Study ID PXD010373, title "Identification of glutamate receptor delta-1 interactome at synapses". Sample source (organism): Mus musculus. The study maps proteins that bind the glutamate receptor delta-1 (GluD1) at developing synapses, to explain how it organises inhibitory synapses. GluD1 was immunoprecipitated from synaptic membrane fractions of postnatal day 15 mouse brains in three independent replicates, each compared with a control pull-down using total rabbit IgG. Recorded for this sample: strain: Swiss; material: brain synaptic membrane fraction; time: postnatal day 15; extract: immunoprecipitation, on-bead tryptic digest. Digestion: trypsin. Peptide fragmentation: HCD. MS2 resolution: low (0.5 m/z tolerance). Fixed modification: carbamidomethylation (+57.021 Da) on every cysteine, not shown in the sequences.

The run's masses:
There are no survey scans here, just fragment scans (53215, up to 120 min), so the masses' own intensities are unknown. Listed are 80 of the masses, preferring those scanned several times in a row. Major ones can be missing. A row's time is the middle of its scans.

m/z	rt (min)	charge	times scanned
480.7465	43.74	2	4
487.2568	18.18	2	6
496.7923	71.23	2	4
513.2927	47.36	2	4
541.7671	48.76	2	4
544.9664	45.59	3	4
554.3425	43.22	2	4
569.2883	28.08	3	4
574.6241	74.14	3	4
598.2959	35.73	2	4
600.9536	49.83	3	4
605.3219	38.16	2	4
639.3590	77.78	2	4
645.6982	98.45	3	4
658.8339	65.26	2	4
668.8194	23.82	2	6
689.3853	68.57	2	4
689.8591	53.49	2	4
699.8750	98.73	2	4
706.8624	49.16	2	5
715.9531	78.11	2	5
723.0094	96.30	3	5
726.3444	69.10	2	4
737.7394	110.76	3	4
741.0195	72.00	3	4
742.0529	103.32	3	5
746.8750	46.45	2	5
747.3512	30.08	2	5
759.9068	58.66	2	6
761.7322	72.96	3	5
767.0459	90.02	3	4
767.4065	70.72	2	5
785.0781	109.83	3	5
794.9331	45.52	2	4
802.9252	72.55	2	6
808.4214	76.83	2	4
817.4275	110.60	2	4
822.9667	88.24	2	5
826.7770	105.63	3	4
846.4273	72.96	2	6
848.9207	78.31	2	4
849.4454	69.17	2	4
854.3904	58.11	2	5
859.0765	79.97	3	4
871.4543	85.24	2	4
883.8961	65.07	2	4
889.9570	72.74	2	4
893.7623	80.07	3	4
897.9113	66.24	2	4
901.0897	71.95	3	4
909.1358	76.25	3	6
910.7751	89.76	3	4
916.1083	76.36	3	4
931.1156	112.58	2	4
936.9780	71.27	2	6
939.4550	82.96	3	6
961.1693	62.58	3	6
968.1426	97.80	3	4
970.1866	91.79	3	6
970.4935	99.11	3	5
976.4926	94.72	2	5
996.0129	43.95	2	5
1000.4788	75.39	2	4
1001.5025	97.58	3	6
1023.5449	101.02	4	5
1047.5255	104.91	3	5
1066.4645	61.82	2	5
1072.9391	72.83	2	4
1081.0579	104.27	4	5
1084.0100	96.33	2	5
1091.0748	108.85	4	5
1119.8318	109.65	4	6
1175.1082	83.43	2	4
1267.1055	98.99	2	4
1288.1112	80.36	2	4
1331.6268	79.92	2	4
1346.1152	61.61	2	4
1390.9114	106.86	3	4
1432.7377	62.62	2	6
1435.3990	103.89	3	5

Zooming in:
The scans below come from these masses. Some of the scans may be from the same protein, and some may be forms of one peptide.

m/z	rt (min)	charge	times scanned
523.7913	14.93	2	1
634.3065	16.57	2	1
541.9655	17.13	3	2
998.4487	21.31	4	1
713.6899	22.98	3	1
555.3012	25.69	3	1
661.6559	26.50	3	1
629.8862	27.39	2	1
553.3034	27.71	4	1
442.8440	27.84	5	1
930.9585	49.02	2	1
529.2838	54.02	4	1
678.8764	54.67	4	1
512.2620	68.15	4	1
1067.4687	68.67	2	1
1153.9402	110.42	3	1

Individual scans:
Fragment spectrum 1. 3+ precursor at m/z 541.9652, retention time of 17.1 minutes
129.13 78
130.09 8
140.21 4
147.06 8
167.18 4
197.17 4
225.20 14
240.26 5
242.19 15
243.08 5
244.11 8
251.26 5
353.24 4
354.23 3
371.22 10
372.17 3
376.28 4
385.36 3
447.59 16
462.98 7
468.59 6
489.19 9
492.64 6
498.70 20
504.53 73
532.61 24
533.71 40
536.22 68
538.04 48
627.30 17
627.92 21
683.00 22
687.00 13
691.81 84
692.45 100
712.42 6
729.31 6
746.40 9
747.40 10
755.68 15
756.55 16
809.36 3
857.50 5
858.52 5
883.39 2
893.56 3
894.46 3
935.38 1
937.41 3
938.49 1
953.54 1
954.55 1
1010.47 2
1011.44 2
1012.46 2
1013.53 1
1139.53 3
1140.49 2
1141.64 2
Putative peptide: LKEIEQNGPSRQPK - 99%
Marked peaks:
- 691.81: y12^2+
- 129.13: y1-18
- 504.53: y13^3+
- 536.22: precursor-18^3+
- 683.00: y12-18^2+
- 627.30: y11^2+ or b11^2+
- 447.59: b8-18^2+
- 242.19: b2
- 755.68: y13^2+
- 225.20: b2-17
- 371.22: b3
- 747.40: y13-17^2+ or y13-18^2+
- 147.06: y1
- 244.11: y2
- 712.42: y6
- 376.28: y7-18^2+
- 353.24: b3-18
- 385.36: y7^2+
- 883.39: y8

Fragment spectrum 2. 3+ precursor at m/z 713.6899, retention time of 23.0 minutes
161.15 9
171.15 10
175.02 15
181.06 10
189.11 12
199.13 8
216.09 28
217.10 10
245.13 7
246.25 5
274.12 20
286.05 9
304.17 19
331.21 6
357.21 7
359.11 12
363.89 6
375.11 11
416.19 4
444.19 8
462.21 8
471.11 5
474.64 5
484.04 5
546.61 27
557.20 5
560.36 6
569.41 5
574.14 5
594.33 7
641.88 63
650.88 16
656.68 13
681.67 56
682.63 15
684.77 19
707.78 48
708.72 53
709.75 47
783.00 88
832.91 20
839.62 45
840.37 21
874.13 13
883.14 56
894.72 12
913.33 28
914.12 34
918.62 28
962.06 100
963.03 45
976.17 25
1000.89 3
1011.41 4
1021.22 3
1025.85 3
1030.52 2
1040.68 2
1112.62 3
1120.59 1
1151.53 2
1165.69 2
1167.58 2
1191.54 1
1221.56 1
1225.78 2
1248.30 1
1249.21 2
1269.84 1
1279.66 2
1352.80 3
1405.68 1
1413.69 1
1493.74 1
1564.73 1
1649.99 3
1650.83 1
Putative peptide: STDASLDSGVDVHEARPARR - 99%
Marked peaks:
- 783.00: y14^2+
- 681.67: y12^2+
- 883.14: y16^2+
- 839.62: y15^2+
- 918.62: y17^2+
- 546.61: y9^2+
- 976.17: y18^2+
- 684.77: y19^3+
- 304.17: b3
- 175.02: y1
- 874.13: y16-18^2+
- 189.11: b2
- 375.11: b4
- 171.15: b2-18
- 161.15: a2
- 286.05: b3-18
- 444.19: b5-18
- 462.21: b5
- 357.21: b4-18
- 331.21: y2
- 363.89: y6^2+
- 557.20: b6-18
- 484.04: y13^3+
- 1030.52: b11-18
- 1413.69: b14
- 1564.73: y14

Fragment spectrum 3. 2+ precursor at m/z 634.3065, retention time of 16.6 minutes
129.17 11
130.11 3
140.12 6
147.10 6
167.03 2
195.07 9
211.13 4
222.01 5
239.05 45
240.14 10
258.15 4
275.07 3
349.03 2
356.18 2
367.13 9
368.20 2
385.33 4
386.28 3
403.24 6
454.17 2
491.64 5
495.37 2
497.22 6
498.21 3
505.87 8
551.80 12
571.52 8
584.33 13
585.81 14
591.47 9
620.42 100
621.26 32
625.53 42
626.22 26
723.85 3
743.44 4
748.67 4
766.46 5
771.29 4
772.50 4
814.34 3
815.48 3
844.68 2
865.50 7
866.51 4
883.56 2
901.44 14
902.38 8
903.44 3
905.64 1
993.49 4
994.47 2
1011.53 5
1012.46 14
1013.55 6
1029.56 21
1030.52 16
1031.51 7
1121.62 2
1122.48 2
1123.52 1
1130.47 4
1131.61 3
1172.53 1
Putative peptide: no reliable match

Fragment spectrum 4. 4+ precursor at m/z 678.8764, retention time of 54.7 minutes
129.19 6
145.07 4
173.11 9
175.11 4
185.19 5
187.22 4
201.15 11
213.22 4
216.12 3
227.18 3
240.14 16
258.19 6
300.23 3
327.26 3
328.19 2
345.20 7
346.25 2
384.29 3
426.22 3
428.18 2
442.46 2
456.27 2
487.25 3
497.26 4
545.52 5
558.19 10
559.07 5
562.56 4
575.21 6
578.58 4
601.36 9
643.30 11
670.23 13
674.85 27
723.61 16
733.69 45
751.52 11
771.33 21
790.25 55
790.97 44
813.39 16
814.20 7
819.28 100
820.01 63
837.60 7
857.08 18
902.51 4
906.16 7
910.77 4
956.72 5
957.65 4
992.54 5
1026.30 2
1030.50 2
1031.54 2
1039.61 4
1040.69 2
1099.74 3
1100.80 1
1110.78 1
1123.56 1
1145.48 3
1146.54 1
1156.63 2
Putative peptide: GSLSGLSQATHTAVVSKPREFASLIR - 99%
Marked peaks:
- 819.28: y23^3+
- 790.25: y22^3+
- 733.69: y20^3+
- 771.33: y21^3+
- 857.08: y24^3+
- 240.14: b3-18
- 813.39: b17^2+ or y23-18^3+
- 751.52: y13^2+
- 201.15: y3^2+
- 173.11: b4^2+
- 345.20: b4
- 906.16: y16^2+
- 837.60: y15^2+
- 258.19: b3
- 956.72: y17^2+
- 497.26: b6-18
- 902.51: b10
- 145.07: b2
- 175.11: y1
- 1039.61: b11
- 327.26: b4-18
- 1099.74: y20^2+
- 1040.69: b11 M+1

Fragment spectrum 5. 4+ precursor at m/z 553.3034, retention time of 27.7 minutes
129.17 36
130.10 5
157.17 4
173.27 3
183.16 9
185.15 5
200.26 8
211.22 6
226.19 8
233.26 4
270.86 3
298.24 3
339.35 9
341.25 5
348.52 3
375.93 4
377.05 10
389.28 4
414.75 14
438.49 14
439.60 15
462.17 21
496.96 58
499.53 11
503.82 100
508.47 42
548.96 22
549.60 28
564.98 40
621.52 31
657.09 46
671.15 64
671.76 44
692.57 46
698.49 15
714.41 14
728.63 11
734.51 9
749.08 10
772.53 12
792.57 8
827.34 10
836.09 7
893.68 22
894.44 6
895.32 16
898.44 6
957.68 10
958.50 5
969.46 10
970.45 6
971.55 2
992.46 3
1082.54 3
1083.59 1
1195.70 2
Putative peptide: KAPQDSSLAAILHQHQGRPR - 99%
Marked peaks:
- 671.15: y18^3+
- 692.57: y12^2+
- 657.09: y11^2+
- 508.47: y8^2+
- 564.98: y9^2+
- 621.52: y10^2+
- 548.96: precursor-18^4+
- 893.68: y16^2+
- 462.17: y12^3+
- 438.49: y11^3+
- 714.41: b7
- 827.34: b8
- 969.46: b10
- 957.68: y17^2+
- 749.08: y13^2+
- 183.16: b2-17
- 792.57: y14^2+
- 200.26: b2
- 836.09: y15^2+
- 898.44: b9
- 970.45: b10 M+1
- 375.93: y6^2+
- 157.17: y1-18
- 1082.54: b11
- 270.86: b5^2+
- 1195.70: b12
- 1083.59: b11 M+1

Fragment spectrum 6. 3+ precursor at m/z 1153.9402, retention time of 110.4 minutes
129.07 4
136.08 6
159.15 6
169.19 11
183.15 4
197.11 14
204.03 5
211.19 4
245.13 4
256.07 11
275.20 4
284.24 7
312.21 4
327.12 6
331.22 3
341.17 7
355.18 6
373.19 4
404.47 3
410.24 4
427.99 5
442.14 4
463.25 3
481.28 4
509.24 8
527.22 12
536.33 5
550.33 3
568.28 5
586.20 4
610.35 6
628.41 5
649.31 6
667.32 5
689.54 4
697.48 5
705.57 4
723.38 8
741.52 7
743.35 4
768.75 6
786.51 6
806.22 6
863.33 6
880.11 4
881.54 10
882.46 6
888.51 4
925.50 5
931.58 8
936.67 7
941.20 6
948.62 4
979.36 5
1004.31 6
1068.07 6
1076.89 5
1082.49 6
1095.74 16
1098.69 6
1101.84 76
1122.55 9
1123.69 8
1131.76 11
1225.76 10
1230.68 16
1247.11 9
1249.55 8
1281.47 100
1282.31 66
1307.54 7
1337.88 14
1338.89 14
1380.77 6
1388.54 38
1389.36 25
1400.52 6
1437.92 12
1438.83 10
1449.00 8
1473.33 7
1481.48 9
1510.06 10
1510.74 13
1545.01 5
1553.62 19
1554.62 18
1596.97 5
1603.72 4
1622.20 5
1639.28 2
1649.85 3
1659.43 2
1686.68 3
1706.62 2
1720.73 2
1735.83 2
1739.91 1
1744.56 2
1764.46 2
Putative peptide: SAPVSGSVTIPVLFNESTMAQLNGELQALTEKK - 99%
Marked peaks:
- 1281.47: y23^2+
- 1388.54: y25^2+
- 1553.62: y29^2+
- 1095.74: b12
- 1230.68: y11
- 1337.88: y24^2+
- 1437.92: y26^2+
- 256.07: b3
- 1510.06: y28^2+
- 881.54: b10-18
- 1481.48: y27^2+
- 931.58: y17^2+
- 786.51: b9
- 1098.69: y10-18
- 159.15: b2
- 882.46: b10-18 M+1
- 355.18: b4
- 667.32: b8-18
- 568.28: b7-18
- 689.54: y6
- 586.20: b7
- 442.14: b5
- 275.20: y2
- 481.28: b6-18

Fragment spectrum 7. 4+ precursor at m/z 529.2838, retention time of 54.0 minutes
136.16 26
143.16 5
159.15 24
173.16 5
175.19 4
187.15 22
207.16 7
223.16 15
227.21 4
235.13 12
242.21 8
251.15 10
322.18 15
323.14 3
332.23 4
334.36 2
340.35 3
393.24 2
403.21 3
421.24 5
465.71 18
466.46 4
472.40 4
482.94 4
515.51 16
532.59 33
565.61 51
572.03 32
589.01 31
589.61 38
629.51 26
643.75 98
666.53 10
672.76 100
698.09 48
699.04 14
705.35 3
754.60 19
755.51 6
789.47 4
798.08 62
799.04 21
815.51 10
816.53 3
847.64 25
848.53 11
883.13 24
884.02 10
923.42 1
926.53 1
Putative peptide: VSYAVSLHDLPARPTAFNR - 99%
Marked peaks:
- 672.76: y18^3+
- 643.75: y17^3+
- 798.08: y14^2+
- 565.61: y15^3+
- 698.09: y12^2+
- 532.59: y14^3+
- 572.03: y10^2+
- 589.01: y16^3+
- 136.16: Imm-Y
- 629.51: y11^2+
- 847.64: y15^2+
- 159.15: a2
- 883.13: y16^2+
- 187.15: b2
- 754.60: y13^2+
- 465.71: y12^3+
- 515.51: y9^2+
- 322.18: a3
- 421.24: b4
- 175.19: y1
- 332.23: b3-18
- 403.21: b4-18

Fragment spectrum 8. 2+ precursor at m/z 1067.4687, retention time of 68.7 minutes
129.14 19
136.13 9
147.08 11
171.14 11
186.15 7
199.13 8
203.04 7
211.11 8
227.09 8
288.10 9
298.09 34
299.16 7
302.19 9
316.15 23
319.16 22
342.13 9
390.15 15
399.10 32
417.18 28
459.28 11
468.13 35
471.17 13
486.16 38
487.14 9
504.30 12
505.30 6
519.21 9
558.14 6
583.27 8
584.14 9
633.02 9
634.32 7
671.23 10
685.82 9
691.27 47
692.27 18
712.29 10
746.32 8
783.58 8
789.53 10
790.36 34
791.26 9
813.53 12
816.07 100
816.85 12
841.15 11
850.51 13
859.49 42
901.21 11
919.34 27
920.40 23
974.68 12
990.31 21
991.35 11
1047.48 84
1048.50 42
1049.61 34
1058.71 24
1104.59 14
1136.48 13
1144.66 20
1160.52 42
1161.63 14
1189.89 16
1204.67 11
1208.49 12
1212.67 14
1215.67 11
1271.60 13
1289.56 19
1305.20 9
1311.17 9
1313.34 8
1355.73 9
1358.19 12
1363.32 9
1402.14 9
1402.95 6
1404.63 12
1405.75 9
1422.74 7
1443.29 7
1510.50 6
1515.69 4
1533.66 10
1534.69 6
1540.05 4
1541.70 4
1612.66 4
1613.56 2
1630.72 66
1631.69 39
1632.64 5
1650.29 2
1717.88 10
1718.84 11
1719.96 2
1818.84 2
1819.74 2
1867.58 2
Putative peptide: DSLTSPEDELGAEVGDEAGDK - 99%
Marked peaks:
- 816.07: y16^2+
- 1047.48: y11
- 1630.72: y16
- 691.27: y7
- 859.49: y17^2+
- 1160.52: y12
- 1048.50: y11 M+1
- 1631.69: y16 M+1
- 486.16: b5-18
- 790.36: y8
- 298.09: b3-18
- 399.10: b4-18
- 417.18: b4
- 919.34: y9
- 1058.71: precursor-18^2+
- 316.15: b3
- 319.16: y3
- 990.31: y10
- 1289.56: y13
- 129.14: y1-18
- 692.27: y7 M+1
- 390.15: y4
- 1161.63: y12 M+1
- 850.51: y17-18^2+
- 1271.60: y13-18
- 504.30: b5
- 1404.63: y14
- 991.35: y10 M+1
- 1215.67: b12
- 1718.84: y17 M+1
- 147.08: y1
- 1717.88: y17
- 1533.66: y15
- 712.29: b7-18
- 302.19: y3-17
- 487.14: b5-18 M+1
- 791.26: y8 M+1
- 519.21: y5
- 288.10: a3
- 1405.75: y14 M+1
- 583.27: b6-18
- 634.32: y6
- 203.04: b2
- 1534.69: y15 M+1
- 1515.69: y15-18
- 1612.66: y16-18
- 1613.56: y16-18 M+1
- 1819.74: y18 M+1
- 1818.84: y18

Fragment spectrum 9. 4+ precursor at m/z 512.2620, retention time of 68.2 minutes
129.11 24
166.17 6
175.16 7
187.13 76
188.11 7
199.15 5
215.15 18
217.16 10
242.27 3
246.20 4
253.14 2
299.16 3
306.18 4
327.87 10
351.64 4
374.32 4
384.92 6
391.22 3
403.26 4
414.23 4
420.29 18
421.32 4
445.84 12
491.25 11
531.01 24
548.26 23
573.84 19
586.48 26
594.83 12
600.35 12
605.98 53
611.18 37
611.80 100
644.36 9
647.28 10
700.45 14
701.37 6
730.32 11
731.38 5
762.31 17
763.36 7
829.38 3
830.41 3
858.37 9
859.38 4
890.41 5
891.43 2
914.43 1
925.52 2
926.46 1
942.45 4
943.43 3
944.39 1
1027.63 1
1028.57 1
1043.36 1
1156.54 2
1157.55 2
Putative peptide: DVLRDMQQGLKDVGANMR - 99%
Marked peaks:
- 611.80: y16^3+
- 187.13: a2
- 531.01: y10^2+
- 548.26: y5
- 573.84: y15^3+
- 420.29: y3
- 215.15: b2
- 762.31: y7
- 700.45: b12^2+
- 445.84: y8^2+
- 594.83: y11^2+
- 730.32: b6
- 491.25: y4
- 647.28: y6
- 858.37: b7
- 644.36: y17^3+
- 763.36: y7 M+1
- 175.16: y1
- 731.38: b6 M+1
- 890.41: y8
- 859.38: b7 M+1
- 306.18: y2
- 421.32: y3 M+1
- 246.20: y4^2+
- 891.43: y8 M+1
- 1156.54: b10
- 1157.55: b10 M+1

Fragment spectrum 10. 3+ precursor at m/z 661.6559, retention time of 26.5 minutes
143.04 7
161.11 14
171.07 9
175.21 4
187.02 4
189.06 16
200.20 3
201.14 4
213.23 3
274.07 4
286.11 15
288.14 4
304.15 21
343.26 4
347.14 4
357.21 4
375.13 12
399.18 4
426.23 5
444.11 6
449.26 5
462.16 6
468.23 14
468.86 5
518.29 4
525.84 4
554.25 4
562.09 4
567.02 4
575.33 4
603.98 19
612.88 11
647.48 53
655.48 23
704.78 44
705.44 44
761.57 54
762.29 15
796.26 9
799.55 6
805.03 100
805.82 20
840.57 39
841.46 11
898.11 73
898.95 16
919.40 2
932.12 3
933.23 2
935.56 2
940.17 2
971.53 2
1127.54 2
Relative to scan 2, this peptide measures about 156.10 Da lighter. The peaks in common include that scan's b2, b3, b4, b5 and y1. Shifted by that mass, divided by the ion's charge: that scan's y9^2+ to 468.23 (y8^2+ here), y12^2+ to 603.98 (y11^2+ here), y14^2+ to 704.78 (y13^2+ here), y15^2+ to 761.57 (y14^2+ here), y16^2+ to 805.03 (y15^2+ here).
Putative peptide: STDASLDSGVDVHEARPAR - 99%
Marked peaks:
- 805.03: y15^2+
- 898.11: y17^2+
- 761.57: y14^2+
- 647.48: y12^2+
- 704.78: y13^2+
- 840.57: y16^2+
- 304.15: b3
- 603.98: y11^2+
- 189.06: b2
- 286.11: b3-18
- 161.11: a2
- 468.23: y8^2+
- 375.13: b4
- 171.07: b2-18
- 796.26: y15-18^2+ or y15-17^2+
- 444.11: b5-18
- 462.16: b5
- 175.21: y1
- 525.84: y9^2+
- 357.21: b4-18
- 343.26: y3
- 347.14: a4
- 935.56: y8

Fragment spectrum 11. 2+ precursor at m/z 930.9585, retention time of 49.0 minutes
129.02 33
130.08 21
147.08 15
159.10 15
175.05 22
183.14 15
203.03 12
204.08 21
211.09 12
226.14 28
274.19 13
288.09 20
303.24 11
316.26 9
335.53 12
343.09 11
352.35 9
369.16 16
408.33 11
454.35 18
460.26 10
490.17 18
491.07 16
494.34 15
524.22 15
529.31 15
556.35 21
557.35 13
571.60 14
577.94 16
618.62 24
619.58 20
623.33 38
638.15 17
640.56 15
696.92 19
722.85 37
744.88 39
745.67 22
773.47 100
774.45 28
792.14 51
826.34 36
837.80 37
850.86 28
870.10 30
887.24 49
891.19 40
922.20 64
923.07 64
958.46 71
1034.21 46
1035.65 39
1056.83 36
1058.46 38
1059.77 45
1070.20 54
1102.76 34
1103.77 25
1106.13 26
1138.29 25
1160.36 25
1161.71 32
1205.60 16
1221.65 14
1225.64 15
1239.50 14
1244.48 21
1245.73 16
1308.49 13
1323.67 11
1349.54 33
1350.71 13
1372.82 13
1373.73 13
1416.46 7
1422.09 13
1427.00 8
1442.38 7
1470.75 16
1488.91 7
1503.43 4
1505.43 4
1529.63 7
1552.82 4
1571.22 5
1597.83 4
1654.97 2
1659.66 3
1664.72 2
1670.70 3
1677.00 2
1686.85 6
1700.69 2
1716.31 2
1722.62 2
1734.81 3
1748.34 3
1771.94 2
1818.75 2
Putative peptide: SVEGPGGLEPSLDEYRR - 99%
Marked peaks:
- 773.47: y14^2+
- 922.20: precursor-18^2+
- 887.24: y16^2+
- 1035.65: y8
- 744.88: y13^2+
- 623.33: y4
- 837.80: y15^2+
- 826.34: b9
- 1349.54: b14-18
- 175.05: y1
- 556.35: a7
- 288.09: a3
- 1470.75: y13-18
- 159.10: a2
- 494.34: y3
- 1373.73: y12-18
- 1350.71: b14-18 M+1
- 316.26: b3
- 1488.91: y13
- 1686.85: b16

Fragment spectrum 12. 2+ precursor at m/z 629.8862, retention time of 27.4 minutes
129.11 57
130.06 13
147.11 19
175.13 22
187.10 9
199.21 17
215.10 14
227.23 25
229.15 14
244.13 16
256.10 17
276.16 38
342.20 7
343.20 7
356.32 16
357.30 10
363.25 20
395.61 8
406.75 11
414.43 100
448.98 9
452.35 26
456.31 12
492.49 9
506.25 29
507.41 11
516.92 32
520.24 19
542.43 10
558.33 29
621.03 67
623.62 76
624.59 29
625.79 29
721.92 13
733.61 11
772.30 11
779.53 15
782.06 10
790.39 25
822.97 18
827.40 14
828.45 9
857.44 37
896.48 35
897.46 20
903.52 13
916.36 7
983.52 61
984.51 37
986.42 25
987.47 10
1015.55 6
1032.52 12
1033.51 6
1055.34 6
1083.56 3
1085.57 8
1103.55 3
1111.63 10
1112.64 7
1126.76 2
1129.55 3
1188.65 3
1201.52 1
Putative peptide: LLELGVKPHPR - 99%
Marked peaks:
- 621.03: precursor-18^2+
- 516.92: y9^2+
- 506.25: y4
- 452.35: y8^2+ or b4-17
- 790.39: y7
- 227.23: b2
- 175.13: y1
- 199.21: a2
- 356.32: b3
- 903.52: y8
- 1032.52: y9
- 733.61: y6
- 507.41: y4 M+1
- 1033.51: y9 M+1
- 1015.55: y9-17

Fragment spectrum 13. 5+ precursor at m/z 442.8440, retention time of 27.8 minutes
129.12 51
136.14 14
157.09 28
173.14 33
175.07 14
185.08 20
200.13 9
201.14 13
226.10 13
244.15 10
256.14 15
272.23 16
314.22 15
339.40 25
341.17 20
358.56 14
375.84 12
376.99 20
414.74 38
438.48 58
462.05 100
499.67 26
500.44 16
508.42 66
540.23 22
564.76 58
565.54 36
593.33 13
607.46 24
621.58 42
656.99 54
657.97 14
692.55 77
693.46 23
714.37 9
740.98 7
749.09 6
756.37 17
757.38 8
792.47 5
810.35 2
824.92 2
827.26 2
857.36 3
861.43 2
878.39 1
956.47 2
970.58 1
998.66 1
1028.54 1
The same neutral mass as scan 5, in a different charge state and at about the same time. Shared peaks include that scan's y9^2+, y10^2+, y11^2+, y11^3+, y12^2+, y12^3+, y13^2+ and y14^2+.
Putative peptide: KAPQDSSLAAILHQHQGRPR - 99%
Marked peaks:
- 462.05: y12^3+
- 692.55: y12^2+
- 508.42: y8^2+
- 564.76: y9^2+
- 438.48: y11^3+
- 656.99: y11^2+
- 621.58: y10^2+
- 157.09: y1-18
- 540.23: b5
- 272.23: y2
- 314.22: b6^2+
- 175.07: y1
- 375.84: y6^2+
- 714.37: b7
- 200.13: b2
- 749.09: y13^2+
- 792.47: y14^2+
- 810.35: b8-17
- 861.43: y7-17
- 878.39: y7

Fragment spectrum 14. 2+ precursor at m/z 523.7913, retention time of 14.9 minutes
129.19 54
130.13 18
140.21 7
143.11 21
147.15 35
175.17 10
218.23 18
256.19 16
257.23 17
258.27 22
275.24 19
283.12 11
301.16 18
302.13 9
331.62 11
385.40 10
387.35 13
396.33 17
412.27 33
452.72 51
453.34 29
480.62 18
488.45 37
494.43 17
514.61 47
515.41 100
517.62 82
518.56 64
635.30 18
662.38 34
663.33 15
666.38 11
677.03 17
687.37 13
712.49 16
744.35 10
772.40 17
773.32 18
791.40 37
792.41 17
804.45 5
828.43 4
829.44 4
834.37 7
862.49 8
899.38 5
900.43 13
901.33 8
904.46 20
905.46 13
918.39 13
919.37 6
Putative peptide: AAIEHLHQK - 99%
Marked peaks:
- 129.19: y1-18
- 452.72: y7^2+
- 514.61: precursor-18^2+
- 791.40: y6
- 488.45: y8^2+
- 147.15: y1
- 662.38: y5
- 412.27: y3
- 143.11: b2
- 904.46: y7
- 275.24: y2
- 635.30: b6
- 772.40: b7
- 257.23: y2-18
- 396.33: y6^2+
- 792.41: y6 M+1
- 256.19: b3
- 663.33: y5 M+1
- 905.46: y7 M+1
- 900.43: b8
- 331.62: y5^2+
- 901.33: b8 M+1

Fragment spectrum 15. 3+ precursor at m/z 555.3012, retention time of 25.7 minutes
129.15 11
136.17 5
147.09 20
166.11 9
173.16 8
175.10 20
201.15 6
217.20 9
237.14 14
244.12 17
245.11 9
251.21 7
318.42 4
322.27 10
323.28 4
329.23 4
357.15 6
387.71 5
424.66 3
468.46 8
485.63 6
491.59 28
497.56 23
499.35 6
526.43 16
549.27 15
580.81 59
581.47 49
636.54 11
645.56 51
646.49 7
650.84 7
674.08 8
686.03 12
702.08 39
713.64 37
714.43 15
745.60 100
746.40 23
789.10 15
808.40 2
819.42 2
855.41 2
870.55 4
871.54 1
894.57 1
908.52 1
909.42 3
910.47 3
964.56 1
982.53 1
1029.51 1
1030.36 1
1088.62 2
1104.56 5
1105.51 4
Putative peptide: SSSLEPQRGSPHLLR - 99%
Marked peaks:
- 745.60: y13^2+ or b14^2+
- 580.81: y10^2+
- 645.56: y11^2+
- 702.08: y12^2+
- 497.56: y13^3+ or b14^3+
- 175.10: y1 or b2
- 147.09: a2
- 244.12: b3-18
- 526.43: y14^3+
- 549.27: precursor-18^3+
- 789.10: y14^2+
- 636.54: y11-18^2+
- 201.15: y3^2+
- 357.15: b4-18
- 387.71: y10^3+
- 318.42: y5^2+
- 1029.51: b10

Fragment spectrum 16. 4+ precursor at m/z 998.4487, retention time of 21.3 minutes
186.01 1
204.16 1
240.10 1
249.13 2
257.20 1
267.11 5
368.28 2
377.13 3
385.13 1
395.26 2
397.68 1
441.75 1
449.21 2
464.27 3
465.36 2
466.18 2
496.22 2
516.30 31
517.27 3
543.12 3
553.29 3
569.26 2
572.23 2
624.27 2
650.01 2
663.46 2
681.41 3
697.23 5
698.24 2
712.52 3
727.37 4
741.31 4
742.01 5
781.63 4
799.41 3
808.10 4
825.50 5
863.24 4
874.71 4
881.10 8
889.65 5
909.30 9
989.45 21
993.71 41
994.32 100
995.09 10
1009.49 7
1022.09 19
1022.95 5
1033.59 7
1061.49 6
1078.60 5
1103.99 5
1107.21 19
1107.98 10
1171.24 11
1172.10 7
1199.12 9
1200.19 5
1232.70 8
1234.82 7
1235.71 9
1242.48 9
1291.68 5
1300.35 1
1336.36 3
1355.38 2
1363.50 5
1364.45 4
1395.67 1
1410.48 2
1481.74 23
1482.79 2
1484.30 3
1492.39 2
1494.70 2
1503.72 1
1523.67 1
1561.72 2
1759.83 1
Putative peptide: EHQASQEAQQQQQQQGLSDQDSPDEKERSPEMHR at M+1 - 98%
Marked peaks:
- 993.71: precursor-18^4+
- 1022.09: y17^2+
- 1107.21: y19^2+
- 1171.24: y20^2+
- 1199.12: y31^3+
- 909.30: y23^3+
- 1009.49: b9
- 1103.99: y28^3+
- 1078.60: y18^2+
- 697.23: b12^2+
- 825.50: b14^2+
- 889.65: b15^2+
- 267.11: b2
- 553.29: b5
- 799.41: y13^2+
- 681.41: b6
- 377.13: b3-18
- 572.23: y4
- 395.26: b3
- 650.01: y10^2+
- 569.26: b10^2+
- 249.13: b2-18
- 466.18: b4

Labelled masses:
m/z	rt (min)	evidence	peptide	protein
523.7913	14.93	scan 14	AAIEHLHQK	Tmcc2
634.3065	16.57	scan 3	unknown	-
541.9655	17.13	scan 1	LKEIEQNGPSRQPK	Tmcc2
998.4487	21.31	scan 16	EHQASQEAQQQQQQQGLSDQDSPDEKERSPEMHR at M+1	Tmcc2
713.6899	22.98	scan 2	STDASLDSGVDVHEARPARR	Fam171a2
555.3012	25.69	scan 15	SSSLEPQRGSPHLLR	Tmcc2
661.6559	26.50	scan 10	STDASLDSGVDVHEARPAR	Fam171a2
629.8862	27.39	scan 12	LLELGVKPHPR	Fam171a2
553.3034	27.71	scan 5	KAPQDSSLAAILHQHQGRPR	Tmcc2
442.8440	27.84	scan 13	KAPQDSSLAAILHQHQGRPR	Tmcc2
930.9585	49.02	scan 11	SVEGPGGLEPSLDEYRR	Fam171a2
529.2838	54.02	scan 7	VSYAVSLHDLPARPTAFNR	Tmcc2
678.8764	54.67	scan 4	GSLSGLSQATHTAVVSKPREFASLIR	Tmcc2
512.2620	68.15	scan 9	DVLRDMQQGLKDVGANMR	Tmcc2
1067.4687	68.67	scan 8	DSLTSPEDELGAEVGDEAGDK	Fam171a2
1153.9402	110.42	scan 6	SAPVSGSVTIPVLFNESTMAQLNGELQALTEKK	Fam171a2

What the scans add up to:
- Scans 1, 4, 5, 7, 9, 13, 14, 15 and 16: 8 peptides of Transmembrane and coiled-coil domains protein 2 (Tmcc2, Q80W04). These scans cover residues 98-150, 180-214, 284-292, 358-389 and 405-430 of its 706 residues.
- Scans 2, 6, 8, 10, 11 and 12: 6 peptides of Protein FAM171A2 (Fam171a2, A2A699). These scans cover residues 445-461, 606-649, 678-697 and 784-804 of its 822 residues.